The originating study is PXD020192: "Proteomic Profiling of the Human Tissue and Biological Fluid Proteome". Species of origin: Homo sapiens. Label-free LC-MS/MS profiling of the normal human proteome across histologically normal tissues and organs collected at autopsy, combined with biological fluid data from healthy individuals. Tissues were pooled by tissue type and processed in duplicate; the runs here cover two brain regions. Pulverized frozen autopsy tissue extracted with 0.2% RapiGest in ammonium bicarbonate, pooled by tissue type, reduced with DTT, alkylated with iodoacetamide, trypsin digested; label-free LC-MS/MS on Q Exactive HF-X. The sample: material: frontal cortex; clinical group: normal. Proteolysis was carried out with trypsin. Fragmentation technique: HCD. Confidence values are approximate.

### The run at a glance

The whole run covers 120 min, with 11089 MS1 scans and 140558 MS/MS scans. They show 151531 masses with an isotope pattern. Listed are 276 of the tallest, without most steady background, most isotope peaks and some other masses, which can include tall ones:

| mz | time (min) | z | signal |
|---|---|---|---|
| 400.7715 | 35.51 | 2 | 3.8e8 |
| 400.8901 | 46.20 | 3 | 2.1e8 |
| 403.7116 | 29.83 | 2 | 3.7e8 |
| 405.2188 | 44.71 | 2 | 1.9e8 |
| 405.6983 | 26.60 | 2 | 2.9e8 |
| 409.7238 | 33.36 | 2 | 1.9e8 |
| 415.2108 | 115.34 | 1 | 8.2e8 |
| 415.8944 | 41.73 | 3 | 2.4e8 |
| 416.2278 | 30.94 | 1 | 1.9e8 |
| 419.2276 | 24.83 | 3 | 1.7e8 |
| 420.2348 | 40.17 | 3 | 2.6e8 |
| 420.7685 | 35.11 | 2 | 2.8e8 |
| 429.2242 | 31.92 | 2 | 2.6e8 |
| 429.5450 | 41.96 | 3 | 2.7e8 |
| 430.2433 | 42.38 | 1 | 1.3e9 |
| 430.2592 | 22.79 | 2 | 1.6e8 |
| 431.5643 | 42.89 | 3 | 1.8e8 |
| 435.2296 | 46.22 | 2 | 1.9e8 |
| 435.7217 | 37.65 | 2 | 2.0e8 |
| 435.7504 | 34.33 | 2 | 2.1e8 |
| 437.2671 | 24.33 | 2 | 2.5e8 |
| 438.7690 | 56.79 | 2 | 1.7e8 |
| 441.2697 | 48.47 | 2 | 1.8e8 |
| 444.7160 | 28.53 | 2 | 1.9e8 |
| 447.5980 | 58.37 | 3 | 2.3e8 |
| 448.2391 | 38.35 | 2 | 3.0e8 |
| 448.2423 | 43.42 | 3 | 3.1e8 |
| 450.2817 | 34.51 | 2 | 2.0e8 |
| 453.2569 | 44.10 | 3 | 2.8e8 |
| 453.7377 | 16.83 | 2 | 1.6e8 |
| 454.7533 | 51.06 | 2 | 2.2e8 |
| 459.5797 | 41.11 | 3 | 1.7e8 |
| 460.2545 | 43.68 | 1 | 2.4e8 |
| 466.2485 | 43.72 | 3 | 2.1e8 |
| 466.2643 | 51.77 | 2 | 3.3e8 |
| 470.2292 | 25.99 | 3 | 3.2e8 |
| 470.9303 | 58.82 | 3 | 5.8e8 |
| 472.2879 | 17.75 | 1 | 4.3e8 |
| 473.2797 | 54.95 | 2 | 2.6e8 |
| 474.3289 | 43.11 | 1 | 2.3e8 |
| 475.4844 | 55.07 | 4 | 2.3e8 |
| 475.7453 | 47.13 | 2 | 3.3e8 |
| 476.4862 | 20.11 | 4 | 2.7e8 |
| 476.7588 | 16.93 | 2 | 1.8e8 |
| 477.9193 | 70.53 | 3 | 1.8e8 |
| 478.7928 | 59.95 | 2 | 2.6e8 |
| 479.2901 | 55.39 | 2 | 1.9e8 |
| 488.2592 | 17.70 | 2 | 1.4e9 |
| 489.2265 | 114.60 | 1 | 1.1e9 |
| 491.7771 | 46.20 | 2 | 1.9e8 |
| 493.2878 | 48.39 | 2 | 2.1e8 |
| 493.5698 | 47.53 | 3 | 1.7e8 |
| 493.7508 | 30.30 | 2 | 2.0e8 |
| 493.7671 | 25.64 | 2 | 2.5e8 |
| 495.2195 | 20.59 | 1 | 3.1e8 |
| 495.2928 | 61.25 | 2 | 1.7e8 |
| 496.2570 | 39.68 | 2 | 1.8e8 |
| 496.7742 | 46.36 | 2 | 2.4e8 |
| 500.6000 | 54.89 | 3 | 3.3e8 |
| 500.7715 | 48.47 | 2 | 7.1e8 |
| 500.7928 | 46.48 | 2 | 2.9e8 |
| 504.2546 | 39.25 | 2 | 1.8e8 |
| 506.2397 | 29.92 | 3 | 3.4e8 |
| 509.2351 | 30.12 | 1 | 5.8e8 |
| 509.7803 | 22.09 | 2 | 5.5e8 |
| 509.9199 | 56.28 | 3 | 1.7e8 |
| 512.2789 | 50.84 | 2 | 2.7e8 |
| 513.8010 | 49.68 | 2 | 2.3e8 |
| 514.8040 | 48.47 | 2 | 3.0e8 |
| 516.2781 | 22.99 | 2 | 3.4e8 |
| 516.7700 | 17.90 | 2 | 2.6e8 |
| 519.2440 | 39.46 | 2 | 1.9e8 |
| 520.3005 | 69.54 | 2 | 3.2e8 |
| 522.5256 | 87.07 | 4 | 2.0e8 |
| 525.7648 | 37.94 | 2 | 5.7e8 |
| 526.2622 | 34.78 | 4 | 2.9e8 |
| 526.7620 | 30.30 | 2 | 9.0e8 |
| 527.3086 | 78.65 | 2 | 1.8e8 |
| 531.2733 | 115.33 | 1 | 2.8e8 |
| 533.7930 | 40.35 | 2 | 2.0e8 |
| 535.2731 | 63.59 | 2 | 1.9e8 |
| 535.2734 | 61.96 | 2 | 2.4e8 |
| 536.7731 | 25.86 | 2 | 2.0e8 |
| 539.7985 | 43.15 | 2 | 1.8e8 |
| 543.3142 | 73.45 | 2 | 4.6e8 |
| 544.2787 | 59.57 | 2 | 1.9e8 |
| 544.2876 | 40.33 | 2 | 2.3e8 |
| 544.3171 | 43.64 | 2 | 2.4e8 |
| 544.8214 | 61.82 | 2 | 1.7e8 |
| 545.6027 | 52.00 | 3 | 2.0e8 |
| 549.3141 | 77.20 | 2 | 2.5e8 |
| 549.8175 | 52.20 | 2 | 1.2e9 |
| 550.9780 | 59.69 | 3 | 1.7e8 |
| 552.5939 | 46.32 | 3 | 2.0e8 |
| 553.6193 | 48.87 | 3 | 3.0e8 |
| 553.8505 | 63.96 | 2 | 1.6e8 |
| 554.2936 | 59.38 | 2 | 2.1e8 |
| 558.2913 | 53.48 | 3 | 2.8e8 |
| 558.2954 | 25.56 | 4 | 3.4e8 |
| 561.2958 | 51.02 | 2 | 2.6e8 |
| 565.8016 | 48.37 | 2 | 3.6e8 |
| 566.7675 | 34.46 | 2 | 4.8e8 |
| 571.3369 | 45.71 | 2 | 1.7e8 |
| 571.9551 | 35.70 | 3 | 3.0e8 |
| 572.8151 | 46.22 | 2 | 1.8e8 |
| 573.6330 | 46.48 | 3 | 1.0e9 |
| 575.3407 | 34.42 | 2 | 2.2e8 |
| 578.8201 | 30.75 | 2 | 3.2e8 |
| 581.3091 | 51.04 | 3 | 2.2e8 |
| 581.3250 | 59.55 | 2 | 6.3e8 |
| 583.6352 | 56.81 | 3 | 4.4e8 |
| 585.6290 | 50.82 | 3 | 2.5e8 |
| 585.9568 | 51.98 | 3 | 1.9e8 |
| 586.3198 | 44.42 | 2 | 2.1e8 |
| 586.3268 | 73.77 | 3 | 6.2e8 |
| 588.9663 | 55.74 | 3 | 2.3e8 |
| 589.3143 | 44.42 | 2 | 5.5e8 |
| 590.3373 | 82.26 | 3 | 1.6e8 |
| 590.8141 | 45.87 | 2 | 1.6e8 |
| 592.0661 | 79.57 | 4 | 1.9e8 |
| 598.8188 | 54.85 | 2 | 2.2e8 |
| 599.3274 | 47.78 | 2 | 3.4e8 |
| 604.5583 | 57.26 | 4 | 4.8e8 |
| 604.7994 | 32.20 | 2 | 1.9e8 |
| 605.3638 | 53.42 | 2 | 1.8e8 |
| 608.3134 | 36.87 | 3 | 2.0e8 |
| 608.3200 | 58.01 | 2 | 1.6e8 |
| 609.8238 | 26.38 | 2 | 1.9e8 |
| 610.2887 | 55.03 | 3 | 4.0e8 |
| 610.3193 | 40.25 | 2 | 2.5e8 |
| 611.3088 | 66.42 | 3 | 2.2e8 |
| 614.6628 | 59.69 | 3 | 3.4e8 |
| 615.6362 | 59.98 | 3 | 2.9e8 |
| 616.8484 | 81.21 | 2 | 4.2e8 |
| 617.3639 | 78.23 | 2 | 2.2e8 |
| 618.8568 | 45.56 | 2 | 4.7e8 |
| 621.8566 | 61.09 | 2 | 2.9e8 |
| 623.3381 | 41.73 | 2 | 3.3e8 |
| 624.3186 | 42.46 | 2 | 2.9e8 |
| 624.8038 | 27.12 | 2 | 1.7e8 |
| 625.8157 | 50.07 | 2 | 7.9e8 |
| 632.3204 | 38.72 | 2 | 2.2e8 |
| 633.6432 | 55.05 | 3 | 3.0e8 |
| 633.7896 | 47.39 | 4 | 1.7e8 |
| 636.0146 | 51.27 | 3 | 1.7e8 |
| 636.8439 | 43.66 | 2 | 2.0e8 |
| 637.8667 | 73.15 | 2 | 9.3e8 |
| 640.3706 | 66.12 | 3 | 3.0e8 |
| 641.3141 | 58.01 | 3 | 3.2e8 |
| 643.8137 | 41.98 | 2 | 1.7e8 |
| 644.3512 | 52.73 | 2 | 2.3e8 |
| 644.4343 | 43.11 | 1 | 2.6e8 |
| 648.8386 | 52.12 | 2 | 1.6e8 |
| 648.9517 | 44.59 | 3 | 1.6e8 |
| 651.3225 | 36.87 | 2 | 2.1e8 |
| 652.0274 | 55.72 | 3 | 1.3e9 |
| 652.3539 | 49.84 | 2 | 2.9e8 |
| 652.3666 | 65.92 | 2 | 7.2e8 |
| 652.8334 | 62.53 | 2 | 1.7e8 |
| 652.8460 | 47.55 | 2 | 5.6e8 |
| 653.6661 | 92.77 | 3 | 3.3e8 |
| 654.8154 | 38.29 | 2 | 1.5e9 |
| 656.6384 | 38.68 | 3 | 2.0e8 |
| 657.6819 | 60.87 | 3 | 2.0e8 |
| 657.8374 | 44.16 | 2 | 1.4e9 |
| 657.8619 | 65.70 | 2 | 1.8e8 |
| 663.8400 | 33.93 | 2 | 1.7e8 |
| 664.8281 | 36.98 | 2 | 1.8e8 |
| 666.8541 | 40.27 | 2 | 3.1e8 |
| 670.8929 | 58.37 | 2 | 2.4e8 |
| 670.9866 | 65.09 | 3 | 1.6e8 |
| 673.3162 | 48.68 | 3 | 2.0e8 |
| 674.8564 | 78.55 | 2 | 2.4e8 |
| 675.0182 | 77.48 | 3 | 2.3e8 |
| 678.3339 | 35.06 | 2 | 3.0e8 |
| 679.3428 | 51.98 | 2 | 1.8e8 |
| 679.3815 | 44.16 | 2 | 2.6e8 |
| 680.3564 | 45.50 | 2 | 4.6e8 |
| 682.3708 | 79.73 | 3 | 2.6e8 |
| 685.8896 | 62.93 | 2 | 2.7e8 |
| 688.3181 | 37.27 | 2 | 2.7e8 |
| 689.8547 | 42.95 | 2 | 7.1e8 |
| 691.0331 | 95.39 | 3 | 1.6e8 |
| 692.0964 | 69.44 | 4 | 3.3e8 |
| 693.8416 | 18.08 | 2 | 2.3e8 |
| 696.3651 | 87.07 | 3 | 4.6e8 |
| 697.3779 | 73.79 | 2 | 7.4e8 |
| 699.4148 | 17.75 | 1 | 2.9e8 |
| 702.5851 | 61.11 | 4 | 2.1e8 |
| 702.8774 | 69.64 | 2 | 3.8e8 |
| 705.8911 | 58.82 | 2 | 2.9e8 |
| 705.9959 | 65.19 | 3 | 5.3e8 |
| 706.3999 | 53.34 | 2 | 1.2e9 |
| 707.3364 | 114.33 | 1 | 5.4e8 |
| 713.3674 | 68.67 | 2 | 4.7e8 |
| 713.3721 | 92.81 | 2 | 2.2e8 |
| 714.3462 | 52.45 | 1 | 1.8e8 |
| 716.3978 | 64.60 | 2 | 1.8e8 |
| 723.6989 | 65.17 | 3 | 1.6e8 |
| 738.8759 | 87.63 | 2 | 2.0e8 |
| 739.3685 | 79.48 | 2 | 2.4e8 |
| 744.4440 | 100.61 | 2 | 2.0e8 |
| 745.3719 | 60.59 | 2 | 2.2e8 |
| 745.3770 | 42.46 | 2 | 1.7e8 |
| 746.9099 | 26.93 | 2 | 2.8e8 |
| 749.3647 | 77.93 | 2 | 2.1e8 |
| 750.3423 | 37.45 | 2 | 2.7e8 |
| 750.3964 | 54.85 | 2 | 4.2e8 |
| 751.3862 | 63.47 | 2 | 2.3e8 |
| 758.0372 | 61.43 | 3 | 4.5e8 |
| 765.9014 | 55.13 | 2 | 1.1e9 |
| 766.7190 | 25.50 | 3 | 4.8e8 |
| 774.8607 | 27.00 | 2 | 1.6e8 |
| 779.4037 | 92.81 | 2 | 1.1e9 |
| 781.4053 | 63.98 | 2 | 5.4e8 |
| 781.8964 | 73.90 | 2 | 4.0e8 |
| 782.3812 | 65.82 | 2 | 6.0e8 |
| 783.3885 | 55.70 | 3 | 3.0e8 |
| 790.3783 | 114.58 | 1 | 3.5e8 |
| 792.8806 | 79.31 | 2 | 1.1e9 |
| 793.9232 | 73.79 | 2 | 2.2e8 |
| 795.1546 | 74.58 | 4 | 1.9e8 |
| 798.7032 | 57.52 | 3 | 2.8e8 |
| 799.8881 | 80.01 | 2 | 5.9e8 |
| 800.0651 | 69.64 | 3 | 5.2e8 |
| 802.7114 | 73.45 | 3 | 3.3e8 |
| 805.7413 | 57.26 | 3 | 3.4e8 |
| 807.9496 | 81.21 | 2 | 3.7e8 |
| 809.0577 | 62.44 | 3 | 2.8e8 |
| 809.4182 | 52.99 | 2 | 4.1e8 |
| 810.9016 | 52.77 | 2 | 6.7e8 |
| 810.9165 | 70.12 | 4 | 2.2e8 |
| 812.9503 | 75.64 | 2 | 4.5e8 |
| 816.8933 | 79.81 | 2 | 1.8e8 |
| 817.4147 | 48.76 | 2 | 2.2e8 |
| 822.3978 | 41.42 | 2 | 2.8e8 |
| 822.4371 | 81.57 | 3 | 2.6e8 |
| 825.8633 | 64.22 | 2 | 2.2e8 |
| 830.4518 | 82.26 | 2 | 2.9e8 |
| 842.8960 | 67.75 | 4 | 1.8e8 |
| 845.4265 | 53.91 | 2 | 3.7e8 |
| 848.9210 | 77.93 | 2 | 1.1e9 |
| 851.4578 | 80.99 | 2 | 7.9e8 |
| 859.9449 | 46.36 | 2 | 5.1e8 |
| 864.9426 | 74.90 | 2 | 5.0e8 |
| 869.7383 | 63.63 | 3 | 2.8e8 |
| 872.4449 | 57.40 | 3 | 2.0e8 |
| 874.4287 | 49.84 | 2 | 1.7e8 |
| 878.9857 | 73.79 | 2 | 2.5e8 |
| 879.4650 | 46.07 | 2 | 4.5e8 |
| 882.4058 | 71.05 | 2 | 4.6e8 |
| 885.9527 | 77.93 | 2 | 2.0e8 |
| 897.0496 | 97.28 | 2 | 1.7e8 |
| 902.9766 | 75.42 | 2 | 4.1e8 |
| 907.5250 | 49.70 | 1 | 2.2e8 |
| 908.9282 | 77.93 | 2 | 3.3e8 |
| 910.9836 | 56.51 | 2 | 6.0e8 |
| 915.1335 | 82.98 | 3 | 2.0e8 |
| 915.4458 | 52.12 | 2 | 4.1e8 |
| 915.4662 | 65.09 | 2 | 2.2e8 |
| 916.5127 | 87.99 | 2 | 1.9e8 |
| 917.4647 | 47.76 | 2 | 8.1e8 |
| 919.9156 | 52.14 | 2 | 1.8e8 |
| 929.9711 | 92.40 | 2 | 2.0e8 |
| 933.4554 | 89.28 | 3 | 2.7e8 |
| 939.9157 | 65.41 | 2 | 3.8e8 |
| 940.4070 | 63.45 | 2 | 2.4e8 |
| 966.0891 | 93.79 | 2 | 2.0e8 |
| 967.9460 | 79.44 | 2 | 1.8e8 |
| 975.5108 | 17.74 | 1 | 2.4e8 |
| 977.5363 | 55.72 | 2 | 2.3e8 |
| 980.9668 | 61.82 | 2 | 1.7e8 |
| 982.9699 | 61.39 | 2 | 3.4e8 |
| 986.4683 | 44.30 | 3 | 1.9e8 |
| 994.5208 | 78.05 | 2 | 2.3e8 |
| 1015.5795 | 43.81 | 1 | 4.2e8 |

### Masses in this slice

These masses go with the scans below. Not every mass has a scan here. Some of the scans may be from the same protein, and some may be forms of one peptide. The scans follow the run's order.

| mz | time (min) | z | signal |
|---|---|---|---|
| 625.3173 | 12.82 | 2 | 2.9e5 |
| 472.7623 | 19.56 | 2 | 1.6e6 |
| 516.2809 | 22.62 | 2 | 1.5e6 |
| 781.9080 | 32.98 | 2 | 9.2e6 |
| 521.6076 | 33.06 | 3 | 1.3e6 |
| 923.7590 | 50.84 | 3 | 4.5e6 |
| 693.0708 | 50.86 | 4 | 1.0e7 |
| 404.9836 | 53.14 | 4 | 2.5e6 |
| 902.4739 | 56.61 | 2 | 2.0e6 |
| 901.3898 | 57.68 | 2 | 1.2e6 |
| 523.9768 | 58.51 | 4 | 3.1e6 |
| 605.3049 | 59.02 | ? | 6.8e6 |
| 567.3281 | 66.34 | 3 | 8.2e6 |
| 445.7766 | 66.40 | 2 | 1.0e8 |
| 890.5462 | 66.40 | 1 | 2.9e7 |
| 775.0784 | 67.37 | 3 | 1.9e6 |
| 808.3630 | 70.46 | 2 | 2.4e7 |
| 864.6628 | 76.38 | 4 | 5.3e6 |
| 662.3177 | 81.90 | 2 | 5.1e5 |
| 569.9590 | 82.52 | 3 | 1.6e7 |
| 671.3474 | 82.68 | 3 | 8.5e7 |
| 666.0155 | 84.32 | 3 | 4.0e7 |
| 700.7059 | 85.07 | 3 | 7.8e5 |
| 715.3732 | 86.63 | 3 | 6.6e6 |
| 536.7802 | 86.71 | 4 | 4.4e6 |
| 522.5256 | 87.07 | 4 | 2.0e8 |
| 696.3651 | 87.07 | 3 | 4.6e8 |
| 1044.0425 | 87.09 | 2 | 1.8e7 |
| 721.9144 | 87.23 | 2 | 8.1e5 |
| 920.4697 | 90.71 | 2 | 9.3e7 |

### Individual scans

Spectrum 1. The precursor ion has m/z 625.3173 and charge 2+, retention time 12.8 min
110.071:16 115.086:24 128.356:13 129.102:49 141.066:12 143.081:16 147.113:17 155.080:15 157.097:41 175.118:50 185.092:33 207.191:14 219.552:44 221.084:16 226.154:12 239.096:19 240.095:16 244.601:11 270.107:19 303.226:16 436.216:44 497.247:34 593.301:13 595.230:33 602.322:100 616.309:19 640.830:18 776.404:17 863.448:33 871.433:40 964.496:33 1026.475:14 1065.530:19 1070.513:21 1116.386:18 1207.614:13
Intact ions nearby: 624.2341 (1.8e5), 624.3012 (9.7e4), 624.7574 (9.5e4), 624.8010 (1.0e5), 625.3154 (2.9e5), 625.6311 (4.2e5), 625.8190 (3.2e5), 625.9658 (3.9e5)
Suggested sequence: SPTTSADLKSDK - 90%
Source protein: Breast carcinoma-amplified sequence 1 (BCAS1, O75363)
Matched peaks: 129.102 [y1-H2O], 147.113 [y1], 157.097 [a2], 185.092 [b2], 616.309 [p-H2O²⁺], 776.404 [y7], 863.448 [y8], 964.496 [y9], 1065.530 [y10]

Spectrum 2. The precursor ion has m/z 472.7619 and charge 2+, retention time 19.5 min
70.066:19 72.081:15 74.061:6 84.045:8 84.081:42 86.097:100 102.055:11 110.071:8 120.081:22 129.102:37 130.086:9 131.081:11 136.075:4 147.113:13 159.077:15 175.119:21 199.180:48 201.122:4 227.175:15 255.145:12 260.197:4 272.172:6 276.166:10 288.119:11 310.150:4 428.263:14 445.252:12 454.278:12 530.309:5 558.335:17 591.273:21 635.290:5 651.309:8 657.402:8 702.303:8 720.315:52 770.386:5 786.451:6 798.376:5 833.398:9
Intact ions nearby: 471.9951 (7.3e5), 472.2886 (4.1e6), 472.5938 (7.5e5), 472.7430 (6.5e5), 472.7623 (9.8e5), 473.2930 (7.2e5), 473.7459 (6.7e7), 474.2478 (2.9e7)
Suggested sequence: SAEVIAQAR - 99%
Source protein: Dihydropyrimidinase-related protein 2 (DPYSL2, Q16555)
Matched peaks: 72.081 [imm V], 84.045 [imm E-H2O], 86.097 [imm L/I], 102.055 [imm E], 131.081 [a2], 159.077 [b2], 175.119 [y1], 288.119 [b3], 445.252 [y4], 558.335 [y5], 657.402 [y6], 786.451 [y7]

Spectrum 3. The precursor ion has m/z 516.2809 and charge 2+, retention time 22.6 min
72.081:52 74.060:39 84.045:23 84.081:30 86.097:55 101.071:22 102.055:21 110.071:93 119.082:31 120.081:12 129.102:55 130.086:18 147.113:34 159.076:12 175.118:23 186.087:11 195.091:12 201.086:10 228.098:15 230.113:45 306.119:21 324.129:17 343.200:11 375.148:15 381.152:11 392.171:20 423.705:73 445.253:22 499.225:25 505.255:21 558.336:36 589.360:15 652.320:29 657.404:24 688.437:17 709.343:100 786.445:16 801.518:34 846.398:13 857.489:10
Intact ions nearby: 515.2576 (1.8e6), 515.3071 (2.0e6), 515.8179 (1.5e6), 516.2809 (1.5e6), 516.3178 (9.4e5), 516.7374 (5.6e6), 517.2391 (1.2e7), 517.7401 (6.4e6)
Relative to scan 2, this peptide measures about 87.04 Da heavier. The peaks in common include that scan's y1, y4, y5, y6 and y7. Moved by the same mass: that scan's b3 to 375.148 (b4 here).
Suggested sequence: SSAEVIAQAR - 90%
Source protein: Dihydropyrimidinase-related protein 2 (DPYSL2, Q16555)
Matched peaks: 72.081 [imm V], 84.045 [imm E-H2O], 86.097 [imm L/I], 101.071 [imm Q], 102.055 [imm E], 175.118 [y1], 228.098 [b3-H2O], 375.148 [b4], 445.253 [y4], 558.336 [y5], 657.404 [y6], 786.445 [y7], 857.489 [y8]

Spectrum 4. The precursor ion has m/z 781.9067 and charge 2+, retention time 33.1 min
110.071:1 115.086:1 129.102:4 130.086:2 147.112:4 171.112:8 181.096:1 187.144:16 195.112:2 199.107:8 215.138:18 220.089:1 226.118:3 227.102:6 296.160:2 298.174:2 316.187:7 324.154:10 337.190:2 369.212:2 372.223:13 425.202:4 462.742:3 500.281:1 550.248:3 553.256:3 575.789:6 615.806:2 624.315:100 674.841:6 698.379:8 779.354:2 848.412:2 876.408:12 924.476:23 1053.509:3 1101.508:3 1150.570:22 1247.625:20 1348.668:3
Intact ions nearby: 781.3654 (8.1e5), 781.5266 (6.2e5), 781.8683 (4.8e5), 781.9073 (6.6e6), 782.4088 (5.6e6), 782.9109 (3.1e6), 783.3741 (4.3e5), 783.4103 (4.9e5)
Suggested sequence: TITPPEPEPTGAPQK - 99%
Source protein: Breast carcinoma-amplified sequence 1 (BCAS1, O75363)
Matched peaks: 129.102 [y1-H2O], 130.086 [y1-NH3], 147.112 [y1], 171.112 [internal TP-CO], 181.096 [internal TP-H2O], 187.144 [a2], 195.112 [internal PP], 199.107 [internal TP], 215.138 [b2], 226.118 [internal PQ], 227.102 [internal PE], 296.160 [internal TPP], 298.174 [b3-H2O], 316.187 [b3], 324.154 [internal PPE], 372.223 [y3], 425.202 [internal TPPE], 462.742 [y9²⁺], 500.281 [y5], 550.248 [internal PPEPE], 553.256 [internal PEPTGA], 575.789 [y11²⁺], 615.806 [y12-NH3²⁺], 624.315 [y12²⁺], 674.841 [y13²⁺], 698.379 [y7], 924.476 [y9], 1053.509 [y10], 1150.570 [y11], 1247.625 [y12], 1348.668 [y13]

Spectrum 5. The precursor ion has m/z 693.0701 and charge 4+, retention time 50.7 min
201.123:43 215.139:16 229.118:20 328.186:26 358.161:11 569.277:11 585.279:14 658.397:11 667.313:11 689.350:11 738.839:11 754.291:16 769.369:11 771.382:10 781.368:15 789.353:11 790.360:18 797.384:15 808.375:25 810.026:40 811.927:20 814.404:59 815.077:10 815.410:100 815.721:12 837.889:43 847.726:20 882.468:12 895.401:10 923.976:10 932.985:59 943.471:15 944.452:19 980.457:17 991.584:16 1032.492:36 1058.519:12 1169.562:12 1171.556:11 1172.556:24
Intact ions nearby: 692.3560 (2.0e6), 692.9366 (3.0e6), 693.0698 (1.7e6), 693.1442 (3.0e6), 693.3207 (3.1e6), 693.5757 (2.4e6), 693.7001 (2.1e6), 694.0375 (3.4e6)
Suggested sequence: EVISDEHGIDPTGSYHGDSDLQLER - 90%
Source protein: Tubulin beta-2A chain (TUBB2A, Q13885) (or a close relative)
Matched peaks: 201.123 [a2], 229.118 [b2], 585.279 [y10²⁺], 738.839 [y13²⁺], 789.353 [y14²⁺], 810.026 [y22³⁺], 837.889 [y15²⁺], 847.726 [y23³⁺], 895.401 [y16²⁺], 980.457 [b9], 1032.492 [y9], 1169.562 [y10]

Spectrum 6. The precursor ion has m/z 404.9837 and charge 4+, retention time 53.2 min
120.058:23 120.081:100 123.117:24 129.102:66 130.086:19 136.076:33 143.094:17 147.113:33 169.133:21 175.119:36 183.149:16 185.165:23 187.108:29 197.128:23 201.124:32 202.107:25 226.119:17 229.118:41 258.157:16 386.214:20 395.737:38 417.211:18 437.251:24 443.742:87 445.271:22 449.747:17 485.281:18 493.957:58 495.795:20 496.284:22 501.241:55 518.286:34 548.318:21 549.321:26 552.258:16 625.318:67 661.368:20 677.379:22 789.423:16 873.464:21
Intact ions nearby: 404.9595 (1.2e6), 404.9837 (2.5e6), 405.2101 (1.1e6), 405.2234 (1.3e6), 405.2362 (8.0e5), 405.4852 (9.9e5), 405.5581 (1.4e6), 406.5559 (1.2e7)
Suggested sequence: HGRYLTVAAIFRGR - 99%
Source protein: Tubulin beta-2A chain (TUBB2A, Q13885) (or a close relative)
Matched peaks: 120.081 [imm F], 130.086 [y3³⁺], 136.076 [imm Y], 175.119 [y1], 395.737 [y7²⁺], 445.271 [y8²⁺], 449.747 [b8²⁺], 493.957 [y13³⁺], 495.795 [y9²⁺], 518.286 [y4-NH3]

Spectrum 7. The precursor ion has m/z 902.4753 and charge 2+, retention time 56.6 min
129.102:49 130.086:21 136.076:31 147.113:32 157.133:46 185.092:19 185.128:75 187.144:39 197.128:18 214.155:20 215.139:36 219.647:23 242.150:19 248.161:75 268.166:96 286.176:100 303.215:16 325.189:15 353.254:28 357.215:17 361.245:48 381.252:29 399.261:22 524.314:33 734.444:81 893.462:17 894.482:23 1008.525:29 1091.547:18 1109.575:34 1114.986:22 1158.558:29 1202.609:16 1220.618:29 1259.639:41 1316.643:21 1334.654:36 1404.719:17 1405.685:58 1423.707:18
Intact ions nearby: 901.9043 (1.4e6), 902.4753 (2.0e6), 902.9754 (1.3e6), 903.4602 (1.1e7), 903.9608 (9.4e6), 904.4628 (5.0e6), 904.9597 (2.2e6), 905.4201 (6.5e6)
Suggested sequence: AITIANQ(-nh3)TNC(cam)PLYITK - 50%; alternatively AITIAN(-nh3)QTNC(cam)PLYITK - 25%
Source protein: Dihydropyrimidinase-related protein 2 (DPYSL2, Q16555), if the peptide is right
Matched peaks (best match): 129.102 [y1-H2O], 130.086 [y1-NH3], 136.076 [imm Y], 147.113 [y1], 157.133 [a2], 185.128 [b2], 187.144 [internal IT-CO], 197.128 [internal IT-H2O], 215.139 [internal IT], 248.161 [y2], 268.166 [b3-H2O], 286.176 [b3], 361.245 [y3], 381.252 [b4-H2O], 399.261 [b4], 524.314 [y4], 734.444 [y6], 893.462 [p-H2O²⁺], 894.482 [y7], 1008.525 [y8], 1091.547 [y9-H2O], 1109.575 [y9], 1202.609 [y10-H2O], 1220.618 [y10], 1316.643 [y11-H2O], 1334.654 [y11], 1405.685 [y12]

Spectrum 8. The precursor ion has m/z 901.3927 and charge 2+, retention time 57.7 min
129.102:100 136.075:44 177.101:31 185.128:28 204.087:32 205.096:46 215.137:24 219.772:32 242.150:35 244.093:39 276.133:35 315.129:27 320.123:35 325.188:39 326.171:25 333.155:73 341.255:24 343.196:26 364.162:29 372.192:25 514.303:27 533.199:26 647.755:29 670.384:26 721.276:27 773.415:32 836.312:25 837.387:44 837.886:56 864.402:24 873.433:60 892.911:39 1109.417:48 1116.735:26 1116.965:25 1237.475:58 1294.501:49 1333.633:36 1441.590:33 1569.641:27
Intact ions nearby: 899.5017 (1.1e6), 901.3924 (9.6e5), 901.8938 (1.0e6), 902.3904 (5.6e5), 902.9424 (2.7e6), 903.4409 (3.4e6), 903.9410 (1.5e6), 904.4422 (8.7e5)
Suggested sequence: KESESC(cam)DC(cam)LQGFQLT - 99%
Source protein: Tubulin beta-2A chain (TUBB2A, Q13885) (or a close relative)
Matched peaks: 215.137 [y2-H2O], 333.155 [internal QGF], 343.196 [y3-H2O], 647.755 [b11²⁺], 721.276 [b6], 836.312 [b7], 1109.417 [b9], 1237.475 [b10], 1294.501 [b11], 1441.590 [b12], 1569.641 [b13]

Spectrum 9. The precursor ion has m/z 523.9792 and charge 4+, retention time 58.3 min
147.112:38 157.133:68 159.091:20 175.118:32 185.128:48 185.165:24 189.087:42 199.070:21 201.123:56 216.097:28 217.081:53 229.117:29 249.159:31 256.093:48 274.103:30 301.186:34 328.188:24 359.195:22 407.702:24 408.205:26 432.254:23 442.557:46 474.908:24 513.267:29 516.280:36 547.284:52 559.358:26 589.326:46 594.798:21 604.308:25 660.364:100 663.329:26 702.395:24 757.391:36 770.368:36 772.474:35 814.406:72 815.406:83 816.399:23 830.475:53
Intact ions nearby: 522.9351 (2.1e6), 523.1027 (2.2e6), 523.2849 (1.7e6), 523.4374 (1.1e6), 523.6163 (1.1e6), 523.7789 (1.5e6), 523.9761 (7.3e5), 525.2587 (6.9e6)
Suggested sequence: no peptide assigned

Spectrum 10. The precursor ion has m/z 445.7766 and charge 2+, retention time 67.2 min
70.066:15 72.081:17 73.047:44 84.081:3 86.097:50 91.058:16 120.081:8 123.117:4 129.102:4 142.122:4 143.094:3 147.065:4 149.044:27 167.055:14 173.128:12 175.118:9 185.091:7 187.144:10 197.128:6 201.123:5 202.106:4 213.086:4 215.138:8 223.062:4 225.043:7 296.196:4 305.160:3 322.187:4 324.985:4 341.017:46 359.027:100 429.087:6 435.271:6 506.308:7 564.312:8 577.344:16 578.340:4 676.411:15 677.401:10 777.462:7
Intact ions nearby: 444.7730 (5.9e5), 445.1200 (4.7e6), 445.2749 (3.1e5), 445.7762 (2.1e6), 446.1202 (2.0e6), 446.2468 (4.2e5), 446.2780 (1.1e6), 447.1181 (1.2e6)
Suggested sequence: LTVAAIFR - 99%
Source protein: Tubulin beta-2A chain (TUBB2A, Q13885) (or a close relative)
Matched peaks: 72.081 [imm V], 86.097 [imm L/I], 120.081 [imm F], 175.118 [y1], 187.144 [a2], 197.128 [b2-H2O], 215.138 [b2], 296.196 [b3-H2O], 305.160 [y2-NH3], 322.187 [y2], 435.271 [y3], 506.308 [y4], 577.344 [y5], 676.411 [y6], 777.462 [y7]

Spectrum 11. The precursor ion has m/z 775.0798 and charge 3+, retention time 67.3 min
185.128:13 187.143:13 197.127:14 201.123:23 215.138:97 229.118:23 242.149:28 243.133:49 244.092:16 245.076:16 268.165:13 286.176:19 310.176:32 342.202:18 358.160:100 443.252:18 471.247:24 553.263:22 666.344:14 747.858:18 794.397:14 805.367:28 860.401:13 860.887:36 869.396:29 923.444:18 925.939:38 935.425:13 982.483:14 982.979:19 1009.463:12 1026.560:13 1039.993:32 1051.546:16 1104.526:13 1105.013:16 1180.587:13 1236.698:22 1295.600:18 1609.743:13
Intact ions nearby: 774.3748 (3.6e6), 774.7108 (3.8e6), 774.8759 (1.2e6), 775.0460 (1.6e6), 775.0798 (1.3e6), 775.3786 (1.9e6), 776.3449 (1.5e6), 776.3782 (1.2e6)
Suggested sequence: AITIANQTNC(cam)PLYITKVM(cam)SK - 35%; alternatively AITIANQTNC(cam)PLYITK(cam)VMSK - 5%
Source protein: Dihydropyrimidinase-related protein 2 (DPYSL2, Q16555), if the peptide is right
Matched peaks (best match): 185.128 [b2], 268.165 [b3-H2O], 286.176 [b3], 1026.560 [y8], 1236.698 [y10]

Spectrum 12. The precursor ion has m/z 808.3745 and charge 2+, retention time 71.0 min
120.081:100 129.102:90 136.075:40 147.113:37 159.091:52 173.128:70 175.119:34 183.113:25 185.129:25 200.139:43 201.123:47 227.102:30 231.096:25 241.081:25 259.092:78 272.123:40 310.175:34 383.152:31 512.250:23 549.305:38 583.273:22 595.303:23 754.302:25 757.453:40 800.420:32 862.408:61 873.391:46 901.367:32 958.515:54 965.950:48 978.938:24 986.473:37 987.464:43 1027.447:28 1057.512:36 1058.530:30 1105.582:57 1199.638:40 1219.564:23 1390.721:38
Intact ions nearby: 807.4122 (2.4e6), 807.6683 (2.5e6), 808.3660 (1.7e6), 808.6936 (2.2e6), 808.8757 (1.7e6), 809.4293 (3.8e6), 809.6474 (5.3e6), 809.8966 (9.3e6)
Suggested sequence: SIDNEALYDIC(cam)FR - 99%
Source protein: Tubulin beta-2A chain (TUBB2A, Q13885)
Matched peaks: 120.081 [imm F], 136.075 [imm Y], 173.128 [a2], 175.119 [y1], 183.113 [b2-H2O], 201.123 [b2], 595.303 [y4], 873.391 [y6], 986.473 [y7], 1057.512 [y8]

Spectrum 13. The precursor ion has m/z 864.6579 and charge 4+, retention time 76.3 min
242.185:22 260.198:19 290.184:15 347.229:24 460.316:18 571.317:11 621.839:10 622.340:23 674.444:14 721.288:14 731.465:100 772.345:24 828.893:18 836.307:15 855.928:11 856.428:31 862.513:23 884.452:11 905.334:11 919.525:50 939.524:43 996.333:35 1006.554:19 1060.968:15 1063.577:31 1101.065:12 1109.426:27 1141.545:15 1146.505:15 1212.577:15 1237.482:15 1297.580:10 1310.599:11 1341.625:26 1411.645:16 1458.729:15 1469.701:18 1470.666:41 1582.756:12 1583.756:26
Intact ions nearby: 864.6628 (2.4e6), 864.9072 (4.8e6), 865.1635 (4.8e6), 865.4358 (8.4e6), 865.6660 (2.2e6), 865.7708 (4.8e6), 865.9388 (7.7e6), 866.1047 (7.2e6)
Relative to scan 8, the neutral mass is about 1653.83 Da heavier. Recurring here: that scan's b6, b7, b9 and b10.
Suggested sequence: KESESC(cam)DC(cam)LQGFQLTHSLGGGTGSGMGTLLISK - 90%
Source protein: Tubulin beta-2A chain (TUBB2A, Q13885) (or a close relative)
Matched peaks: 347.229 [y3], 460.316 [y4], 674.444 [y6], 721.288 [b6], 731.465 [y7], 836.307 [b7], 862.513 [y8], 919.525 [y9], 996.333 [b8], 1006.554 [y10], 1060.968 [b18²⁺], 1063.577 [y11], 1101.065 [y23-H2O²⁺], 1109.426 [b9], 1146.505 [b21²⁺], 1237.482 [b10], 1297.580 [b25²⁺]

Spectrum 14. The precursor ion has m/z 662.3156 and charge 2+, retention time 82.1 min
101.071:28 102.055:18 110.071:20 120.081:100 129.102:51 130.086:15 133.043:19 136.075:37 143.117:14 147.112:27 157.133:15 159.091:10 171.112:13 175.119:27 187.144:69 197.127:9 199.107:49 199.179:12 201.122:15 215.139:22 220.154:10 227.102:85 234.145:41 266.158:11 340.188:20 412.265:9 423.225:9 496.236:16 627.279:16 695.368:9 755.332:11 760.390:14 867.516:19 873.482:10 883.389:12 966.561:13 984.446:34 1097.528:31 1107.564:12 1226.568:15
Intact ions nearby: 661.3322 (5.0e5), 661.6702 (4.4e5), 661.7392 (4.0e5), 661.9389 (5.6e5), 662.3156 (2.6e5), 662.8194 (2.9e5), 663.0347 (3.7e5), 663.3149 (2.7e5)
Suggested sequence: PELTQQMFDSK - 99%
Source protein: Tubulin beta-2A chain (TUBB2A, Q13885) (or a close relative)
Matched peaks: 101.071 [imm Q], 102.055 [imm E], 120.081 [imm F], 129.102 [y1-H2O], 130.086 [y1-NH3], 147.112 [y1], 187.144 [internal LT-CO], 197.127 [internal LT-H2O], 199.107 [a2], 215.139 [internal LT], 227.102 [b2], 234.145 [y2], 340.188 [b3], 423.225 [b4-H2O], 496.236 [y4], 627.279 [y5], 755.332 [y6], 883.389 [y7], 984.446 [y8], 1097.528 [y9], 1226.568 [y10]

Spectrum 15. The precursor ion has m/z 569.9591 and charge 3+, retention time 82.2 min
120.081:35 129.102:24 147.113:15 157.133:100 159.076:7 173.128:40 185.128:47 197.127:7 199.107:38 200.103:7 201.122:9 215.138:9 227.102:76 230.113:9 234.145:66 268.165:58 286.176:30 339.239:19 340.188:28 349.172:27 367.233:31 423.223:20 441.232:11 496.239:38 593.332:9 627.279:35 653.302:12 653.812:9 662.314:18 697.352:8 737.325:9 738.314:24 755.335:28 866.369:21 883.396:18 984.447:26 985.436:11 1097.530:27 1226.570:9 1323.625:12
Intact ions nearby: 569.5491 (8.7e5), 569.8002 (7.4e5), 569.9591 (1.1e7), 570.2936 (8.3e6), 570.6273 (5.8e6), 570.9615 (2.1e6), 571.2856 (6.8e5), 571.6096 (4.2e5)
Relative to scan 14, the neutral mass is about 384.24 Da heavier. Shared peaks include scan 14's y2, y4, y5, y6, y7, y8, y9 and y10.
Suggested sequence: ALTVPELTQQMFDSK - 99%
Source protein: Tubulin beta-2A chain (TUBB2A, Q13885) (or a close relative)
Matched peaks: 120.081 [imm F], 129.102 [y1-H2O], 147.113 [y1], 157.133 [a2], 173.128 [internal TV-CO], 185.128 [b2], 197.127 [internal VP], 199.107 [internal PE-CO], 201.122 [internal TV], 215.138 [internal LT], 227.102 [internal PE], 230.113 [internal TQ], 234.145 [y2], 268.165 [b3-H2O], 286.176 [b3], 340.188 [internal PEL], 349.172 [y3], 367.233 [b4-H2O], 441.232 [internal PELT], 496.239 [y4], 593.332 [b6-H2O], 627.279 [y5], 662.314 [y11²⁺], 697.352 [internal PELTQQ], 737.325 [y6-H2O], 738.314 [y6-NH3], 755.335 [y6], 866.369 [y7-NH3], 883.396 [y7], 984.447 [y8], 1097.530 [y9], 1226.570 [y10], 1323.625 [y11]

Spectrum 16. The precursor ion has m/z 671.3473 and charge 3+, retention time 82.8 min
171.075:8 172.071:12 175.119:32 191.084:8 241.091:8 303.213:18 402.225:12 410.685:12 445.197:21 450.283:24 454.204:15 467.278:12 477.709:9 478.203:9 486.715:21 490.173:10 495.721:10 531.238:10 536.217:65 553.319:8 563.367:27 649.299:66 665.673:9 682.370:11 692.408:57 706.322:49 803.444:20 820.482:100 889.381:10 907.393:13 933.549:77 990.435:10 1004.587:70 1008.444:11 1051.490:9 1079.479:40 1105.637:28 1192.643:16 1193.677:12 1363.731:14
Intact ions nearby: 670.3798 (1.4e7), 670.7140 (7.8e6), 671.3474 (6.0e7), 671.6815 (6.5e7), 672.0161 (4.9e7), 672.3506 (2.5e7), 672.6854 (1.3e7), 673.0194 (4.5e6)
Suggested sequence: M(ox)SAT(-h2o)FIGNSTAIQELFKR - 40%; alternatively M(ox)S(-h2o)ATFIGNSTAIQELFKR - 40%
Source protein: Tubulin beta-2A chain (TUBB2A, Q13885) (or a close relative)
Matched peaks (best match): 171.075 [b2-CH4SO], 172.071 [internal GN], 175.119 [y1], 303.213 [y2], 402.225 [y6-NH3²⁺], 450.283 [y3], 467.278 [y7²⁺], 536.217 [b5], 553.319 [y9²⁺], 563.367 [y4], 649.299 [b6], 665.673 [p-NH3³⁺], 682.370 [y12²⁺], 692.408 [y5], 706.322 [b7], 803.444 [y6-NH3], 889.381 [b9-H2O], 907.393 [b9], 933.549 [y7], 990.435 [b10-H2O], 1004.587 [y8], 1008.444 [b10], 1051.490 [a11], 1079.479 [b11], 1105.637 [y9], 1363.731 [y12]

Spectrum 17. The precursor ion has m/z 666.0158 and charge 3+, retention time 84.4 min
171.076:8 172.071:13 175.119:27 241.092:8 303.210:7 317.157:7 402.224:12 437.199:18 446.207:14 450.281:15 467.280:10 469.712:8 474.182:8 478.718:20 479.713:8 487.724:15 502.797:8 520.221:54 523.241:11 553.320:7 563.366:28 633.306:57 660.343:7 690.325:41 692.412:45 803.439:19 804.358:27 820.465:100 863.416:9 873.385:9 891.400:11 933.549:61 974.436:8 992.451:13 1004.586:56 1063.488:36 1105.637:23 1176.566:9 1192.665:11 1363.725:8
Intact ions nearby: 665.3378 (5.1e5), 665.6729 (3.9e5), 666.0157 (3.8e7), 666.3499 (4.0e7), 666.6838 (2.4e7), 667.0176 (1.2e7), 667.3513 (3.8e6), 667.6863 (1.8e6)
Suggested sequence: MS(-h2o)ATFIGNSTAIQELFKR - 45%; alternatively MSAT(-h2o)FIGNSTAIQELFKR - 35%
Source protein: Tubulin beta-2A chain (TUBB2A, Q13885) (or a close relative), if the peptide is right
Matched peaks (best match): 172.071 [internal GN], 175.119 [y1], 303.210 [y2], 402.224 [y6-NH3²⁺], 450.281 [y3], 467.280 [y7²⁺], 502.797 [y8²⁺], 520.221 [b5], 553.320 [y9²⁺], 563.366 [y4], 633.306 [b6], 660.343 [p-NH3³⁺], 690.325 [b7], 692.412 [y5], 803.439 [y6-NH3], 820.465 [y6], 873.385 [b9-H2O], 891.400 [b9], 933.549 [y7], 974.436 [b10-H2O], 992.451 [b10], 1004.586 [y8], 1063.488 [b11], 1105.637 [y9], 1176.566 [b12], 1192.665 [y10], 1363.725 [y12]

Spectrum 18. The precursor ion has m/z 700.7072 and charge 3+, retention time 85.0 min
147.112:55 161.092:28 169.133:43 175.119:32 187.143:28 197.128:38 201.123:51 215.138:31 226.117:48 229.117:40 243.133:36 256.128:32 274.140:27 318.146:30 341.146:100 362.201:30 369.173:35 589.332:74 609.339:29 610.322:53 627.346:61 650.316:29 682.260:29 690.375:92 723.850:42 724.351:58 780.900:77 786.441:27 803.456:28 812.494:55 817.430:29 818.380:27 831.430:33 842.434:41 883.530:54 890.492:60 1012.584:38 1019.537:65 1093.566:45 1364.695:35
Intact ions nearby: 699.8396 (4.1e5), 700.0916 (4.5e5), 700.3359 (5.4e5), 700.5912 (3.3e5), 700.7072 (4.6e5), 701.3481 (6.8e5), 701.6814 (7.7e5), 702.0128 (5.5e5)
Suggested sequence: QLNSALPQDIESLTGGLAGSK selected as M+1 - 90%
Source protein: Liprin-alpha-2 (PPFIA2, O75334)
Matched peaks: 147.112 [y1], 274.140 [y3-NH3], 341.146 [internal PQD], 362.201 [y4], 589.332 [y7], 609.339 [b6-H2O], 610.322 [b6-NH3], 627.346 [b6], 690.375 [y8], 786.441 [y9-NH3], 803.456 [y9], 890.492 [y10], 1019.537 [y11]

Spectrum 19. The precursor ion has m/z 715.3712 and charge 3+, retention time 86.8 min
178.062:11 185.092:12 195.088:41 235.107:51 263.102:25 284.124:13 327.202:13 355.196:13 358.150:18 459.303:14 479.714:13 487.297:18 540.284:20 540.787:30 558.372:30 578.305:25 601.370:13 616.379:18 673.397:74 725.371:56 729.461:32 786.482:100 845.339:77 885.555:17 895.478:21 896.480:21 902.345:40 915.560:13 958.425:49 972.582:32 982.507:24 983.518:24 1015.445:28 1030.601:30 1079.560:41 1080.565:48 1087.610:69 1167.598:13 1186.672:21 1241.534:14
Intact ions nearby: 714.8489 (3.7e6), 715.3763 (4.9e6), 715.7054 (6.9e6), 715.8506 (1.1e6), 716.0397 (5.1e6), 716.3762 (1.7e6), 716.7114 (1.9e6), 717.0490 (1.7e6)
Suggested sequence: unknown

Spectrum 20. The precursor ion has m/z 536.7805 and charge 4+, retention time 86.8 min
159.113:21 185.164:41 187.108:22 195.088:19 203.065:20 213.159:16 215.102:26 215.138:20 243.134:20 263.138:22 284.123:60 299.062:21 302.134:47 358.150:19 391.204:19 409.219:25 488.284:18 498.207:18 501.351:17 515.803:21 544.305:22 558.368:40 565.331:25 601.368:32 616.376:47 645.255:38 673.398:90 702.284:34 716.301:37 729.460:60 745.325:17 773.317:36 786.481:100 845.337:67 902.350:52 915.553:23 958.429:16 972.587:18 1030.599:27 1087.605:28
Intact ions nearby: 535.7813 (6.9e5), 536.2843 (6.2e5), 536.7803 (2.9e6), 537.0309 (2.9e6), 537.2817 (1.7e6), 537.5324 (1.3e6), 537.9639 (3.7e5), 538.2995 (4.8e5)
Suggested sequence: (cam)-GHYTEGAELVDSVLDVVRK - 25%; alternatively GHYTE(cam)GAELVDSVLDVVRK - 15%; alternatively GHYTEGAELVDSVLD(cam)VVRK - 10%; alternatively GHYTEGAELVD(cam)SVLDVVRK - 10%
Source protein: Tubulin beta-2A chain (TUBB2A, Q13885) (or a close relative), if the peptide is right
Matched peaks (best match): 284.123 [internal VDS-H2O], 302.134 [internal VDS], 498.207 [b4-H2O], 501.351 [y4], 515.803 [y9²⁺], 565.331 [y10²⁺], 616.376 [y5], 645.255 [b5], 702.284 [b6], 729.460 [y6], 745.325 [a7], 773.317 [b7], 902.350 [b8], 915.553 [y8], 1030.599 [y9]

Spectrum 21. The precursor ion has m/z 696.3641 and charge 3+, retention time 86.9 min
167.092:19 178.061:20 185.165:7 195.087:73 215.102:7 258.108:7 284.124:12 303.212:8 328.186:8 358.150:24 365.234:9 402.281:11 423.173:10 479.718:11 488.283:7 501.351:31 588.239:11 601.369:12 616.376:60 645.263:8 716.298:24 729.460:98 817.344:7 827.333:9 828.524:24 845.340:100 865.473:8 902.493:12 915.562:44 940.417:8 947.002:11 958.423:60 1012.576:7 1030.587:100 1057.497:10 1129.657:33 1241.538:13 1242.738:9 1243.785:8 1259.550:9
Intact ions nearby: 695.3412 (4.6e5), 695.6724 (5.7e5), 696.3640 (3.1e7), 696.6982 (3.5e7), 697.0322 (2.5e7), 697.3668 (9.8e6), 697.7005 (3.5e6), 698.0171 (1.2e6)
Suggested sequence: GHYTEGAELVDSVLDVVRK - 99%
Source protein: Tubulin beta-2A chain (TUBB2A, Q13885) (or a close relative)
Matched peaks: 167.092 [a2], 195.087 [b2], 215.102 [internal VD], 258.108 [internal EGA], 303.212 [y2], 328.186 [internal LVD], 358.150 [b3], 365.234 [y6²⁺], 402.281 [y3], 423.173 [b8²⁺], 479.718 [b9²⁺], 501.351 [y4], 588.239 [b5], 616.376 [y5], 645.263 [b6], 716.298 [b7], 729.460 [y6], 817.344 [a8], 827.333 [b8-H2O], 828.524 [y7], 845.340 [b8], 865.473 [y16²⁺], 915.562 [y8], 940.417 [b9-H2O], 947.002 [y17²⁺], 958.423 [b9], 1012.576 [y9-H2O], 1030.587 [y9], 1057.497 [b10], 1129.657 [y10], 1241.538 [b12-H2O], 1242.738 [y11], 1259.550 [b12]

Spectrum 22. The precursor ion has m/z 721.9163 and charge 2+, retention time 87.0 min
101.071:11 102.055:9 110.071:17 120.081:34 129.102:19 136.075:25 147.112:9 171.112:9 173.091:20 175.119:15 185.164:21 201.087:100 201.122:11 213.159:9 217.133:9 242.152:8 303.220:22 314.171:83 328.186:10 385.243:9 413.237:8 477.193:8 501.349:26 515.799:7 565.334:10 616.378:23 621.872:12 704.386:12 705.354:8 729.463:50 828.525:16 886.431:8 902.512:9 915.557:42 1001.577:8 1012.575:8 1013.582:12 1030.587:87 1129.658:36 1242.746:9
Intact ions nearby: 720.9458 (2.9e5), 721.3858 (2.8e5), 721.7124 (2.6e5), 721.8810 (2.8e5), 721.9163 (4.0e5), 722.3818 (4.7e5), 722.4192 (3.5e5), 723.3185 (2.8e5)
Against scan 21, this peptide measures about 644.25 Da lighter. Shared peaks include that scan's y4, y5, y6, y7, y8, y9, y10 and y11. Moved by the same mass: that scan's b8 to 201.087 (b2 here), b9 to 314.171 (b3 here), b10 to 413.237 (b4 here).
Suggested sequence: AELVDSVLDVVRK - 99%
Source protein: Tubulin beta-2A chain (TUBB2A, Q13885) (or a close relative)
Matched peaks: 102.055 [imm E], 129.102 [y1-H2O], 147.112 [y1], 173.091 [a2], 185.164 [internal LV-CO], 201.087 [b2], 213.159 [internal LV], 314.171 [b3], 328.186 [internal LVD], 385.243 [a4], 413.237 [b4], 501.349 [y4], 515.799 [y9²⁺], 565.334 [y10²⁺], 616.378 [y5], 621.872 [y11²⁺], 729.463 [y6], 828.525 [y7], 915.557 [y8], 1012.575 [y9-H2O], 1030.587 [y9], 1129.658 [y10], 1242.746 [y11]

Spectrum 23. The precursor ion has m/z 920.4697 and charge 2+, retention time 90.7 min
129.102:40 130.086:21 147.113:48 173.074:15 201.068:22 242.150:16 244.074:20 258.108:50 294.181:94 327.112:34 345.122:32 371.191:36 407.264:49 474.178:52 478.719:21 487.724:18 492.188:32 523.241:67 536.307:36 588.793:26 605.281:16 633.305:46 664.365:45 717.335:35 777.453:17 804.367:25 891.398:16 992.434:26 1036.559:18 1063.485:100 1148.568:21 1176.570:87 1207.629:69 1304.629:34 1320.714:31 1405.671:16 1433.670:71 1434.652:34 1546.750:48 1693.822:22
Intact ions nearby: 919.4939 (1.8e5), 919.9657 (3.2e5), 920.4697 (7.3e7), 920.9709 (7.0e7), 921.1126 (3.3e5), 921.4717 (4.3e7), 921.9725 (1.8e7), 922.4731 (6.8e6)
Suggested sequence: MS(-h2o)ATFIGNSTAIQELFK - 60%; alternatively MSAT(-h2o)FIGNSTAIQELFK - 25%
Source protein: Tubulin beta-2A chain (TUBB2A, Q13885) (or a close relative)
Matched peaks (best match): 129.102 [y1-H2O], 130.086 [y1-NH3], 147.113 [y1], 173.074 [a2], 201.068 [b2], 242.150 [internal IQ], 258.108 [internal QE], 294.181 [y2], 371.191 [internal IQE], 407.264 [y3], 536.307 [y4], 633.305 [b6], 664.365 [y5], 777.453 [y6], 804.367 [b8], 891.398 [b9], 1036.559 [y9], 1063.485 [b11], 1148.568 [a12], 1176.570 [b12], 1207.629 [y11], 1304.629 [b13], 1320.714 [y12], 1405.671 [a14], 1433.670 [b14], 1546.750 [b15], 1693.822 [b16]

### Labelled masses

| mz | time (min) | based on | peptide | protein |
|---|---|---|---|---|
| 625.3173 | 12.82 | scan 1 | SPTTSADLKSDK | BCAS1 |
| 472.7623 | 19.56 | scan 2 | SAEVIAQAR | DPYSL2 |
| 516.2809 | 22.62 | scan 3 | SSAEVIAQAR | DPYSL2 |
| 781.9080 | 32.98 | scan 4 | TITPPEPEPTGAPQK | BCAS1 |
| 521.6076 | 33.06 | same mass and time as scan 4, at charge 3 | TITPPEPEPTGAPQK | BCAS1 |
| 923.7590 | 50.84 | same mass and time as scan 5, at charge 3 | EVISDEHGIDPTGSYHGDSDLQLER | TUBB2A (or a close relative) |
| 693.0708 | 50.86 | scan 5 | EVISDEHGIDPTGSYHGDSDLQLER | TUBB2A (or a close relative) |
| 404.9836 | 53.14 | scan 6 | HGRYLTVAAIFRGR | TUBB2A (or a close relative) |
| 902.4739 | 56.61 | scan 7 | AITIANQ(-nh3)TNC(cam)PLYITK (uncertain) | DPYSL2, if the peptide is right |
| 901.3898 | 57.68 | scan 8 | KESESC(cam)DC(cam)LQGFQLT | TUBB2A (or a close relative) |
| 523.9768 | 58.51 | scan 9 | unknown | - |
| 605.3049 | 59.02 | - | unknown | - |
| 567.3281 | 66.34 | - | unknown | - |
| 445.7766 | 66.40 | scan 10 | LTVAAIFR | TUBB2A (or a close relative) |
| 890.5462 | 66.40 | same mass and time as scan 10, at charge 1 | LTVAAIFR | TUBB2A (or a close relative) |
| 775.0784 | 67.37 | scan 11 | AITIANQTNC(cam)PLYITKVM(cam)SK (only a guess) | DPYSL2, if the peptide is right |
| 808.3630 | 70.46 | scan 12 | SIDNEALYDIC(cam)FR | TUBB2A |
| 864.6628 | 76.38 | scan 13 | KESESC(cam)DC(cam)LQGFQLTHSLGGGTGSGMGTLLISK | TUBB2A (or a close relative) |
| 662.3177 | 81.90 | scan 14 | PELTQQMFDSK | TUBB2A (or a close relative) |
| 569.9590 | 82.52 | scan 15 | ALTVPELTQQMFDSK | TUBB2A (or a close relative) |
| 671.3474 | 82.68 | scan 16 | M(ox)SAT(-h2o)FIGNSTAIQELFKR (site uncertain) | TUBB2A (or a close relative) |
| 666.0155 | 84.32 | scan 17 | MS(-h2o)ATFIGNSTAIQELFKR (only a guess) | TUBB2A (or a close relative), if the peptide is right |
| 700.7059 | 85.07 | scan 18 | QLNSALPQDIESLTGGLAGSK selected as M+1 | PPFIA2 |
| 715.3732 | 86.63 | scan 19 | unknown | - |
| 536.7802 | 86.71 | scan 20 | (cam)-GHYTEGAELVDSVLDVVRK (only a guess) | TUBB2A (or a close relative), if the peptide is right |
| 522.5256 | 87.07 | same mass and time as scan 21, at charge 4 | GHYTEGAELVDSVLDVVRK | TUBB2A (or a close relative) |
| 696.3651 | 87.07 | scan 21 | GHYTEGAELVDSVLDVVRK | TUBB2A (or a close relative) |
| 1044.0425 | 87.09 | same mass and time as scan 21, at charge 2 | GHYTEGAELVDSVLDVVRK | TUBB2A (or a close relative) |
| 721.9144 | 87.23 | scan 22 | AELVDSVLDVVRK | TUBB2A (or a close relative) |
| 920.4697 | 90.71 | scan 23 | MS(-h2o)ATFIGNSTAIQELFK (site uncertain) | TUBB2A (or a close relative) |

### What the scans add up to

- Scans 1 and 4: 2 peptides of Breast carcinoma-amplified sequence 1 (BCAS1, O75363). These scans cover residues 314-325 and 480-494 of its 584 residues.
- Scans 2 and 3: 2 peptides of Dihydropyrimidinase-related protein 2 (DPYSL2, Q16555). These scans cover residues 259-268 of its 572 residues. Scans 7 and 11 may belong here too.
- Scans 5, 6, 8, 10, 12, 13, 14, 15, 16, 21, 22 and 23: 12 peptides of Tubulin beta-2A chain (TUBB2A, Q13885). These scans cover residues 22-46, 104-154, 201-213, 283-297, 307-320 and 363-380 of its 445 residues. 11 of the peptides could also come from a close relative. Scans 17 and 20 may belong here too.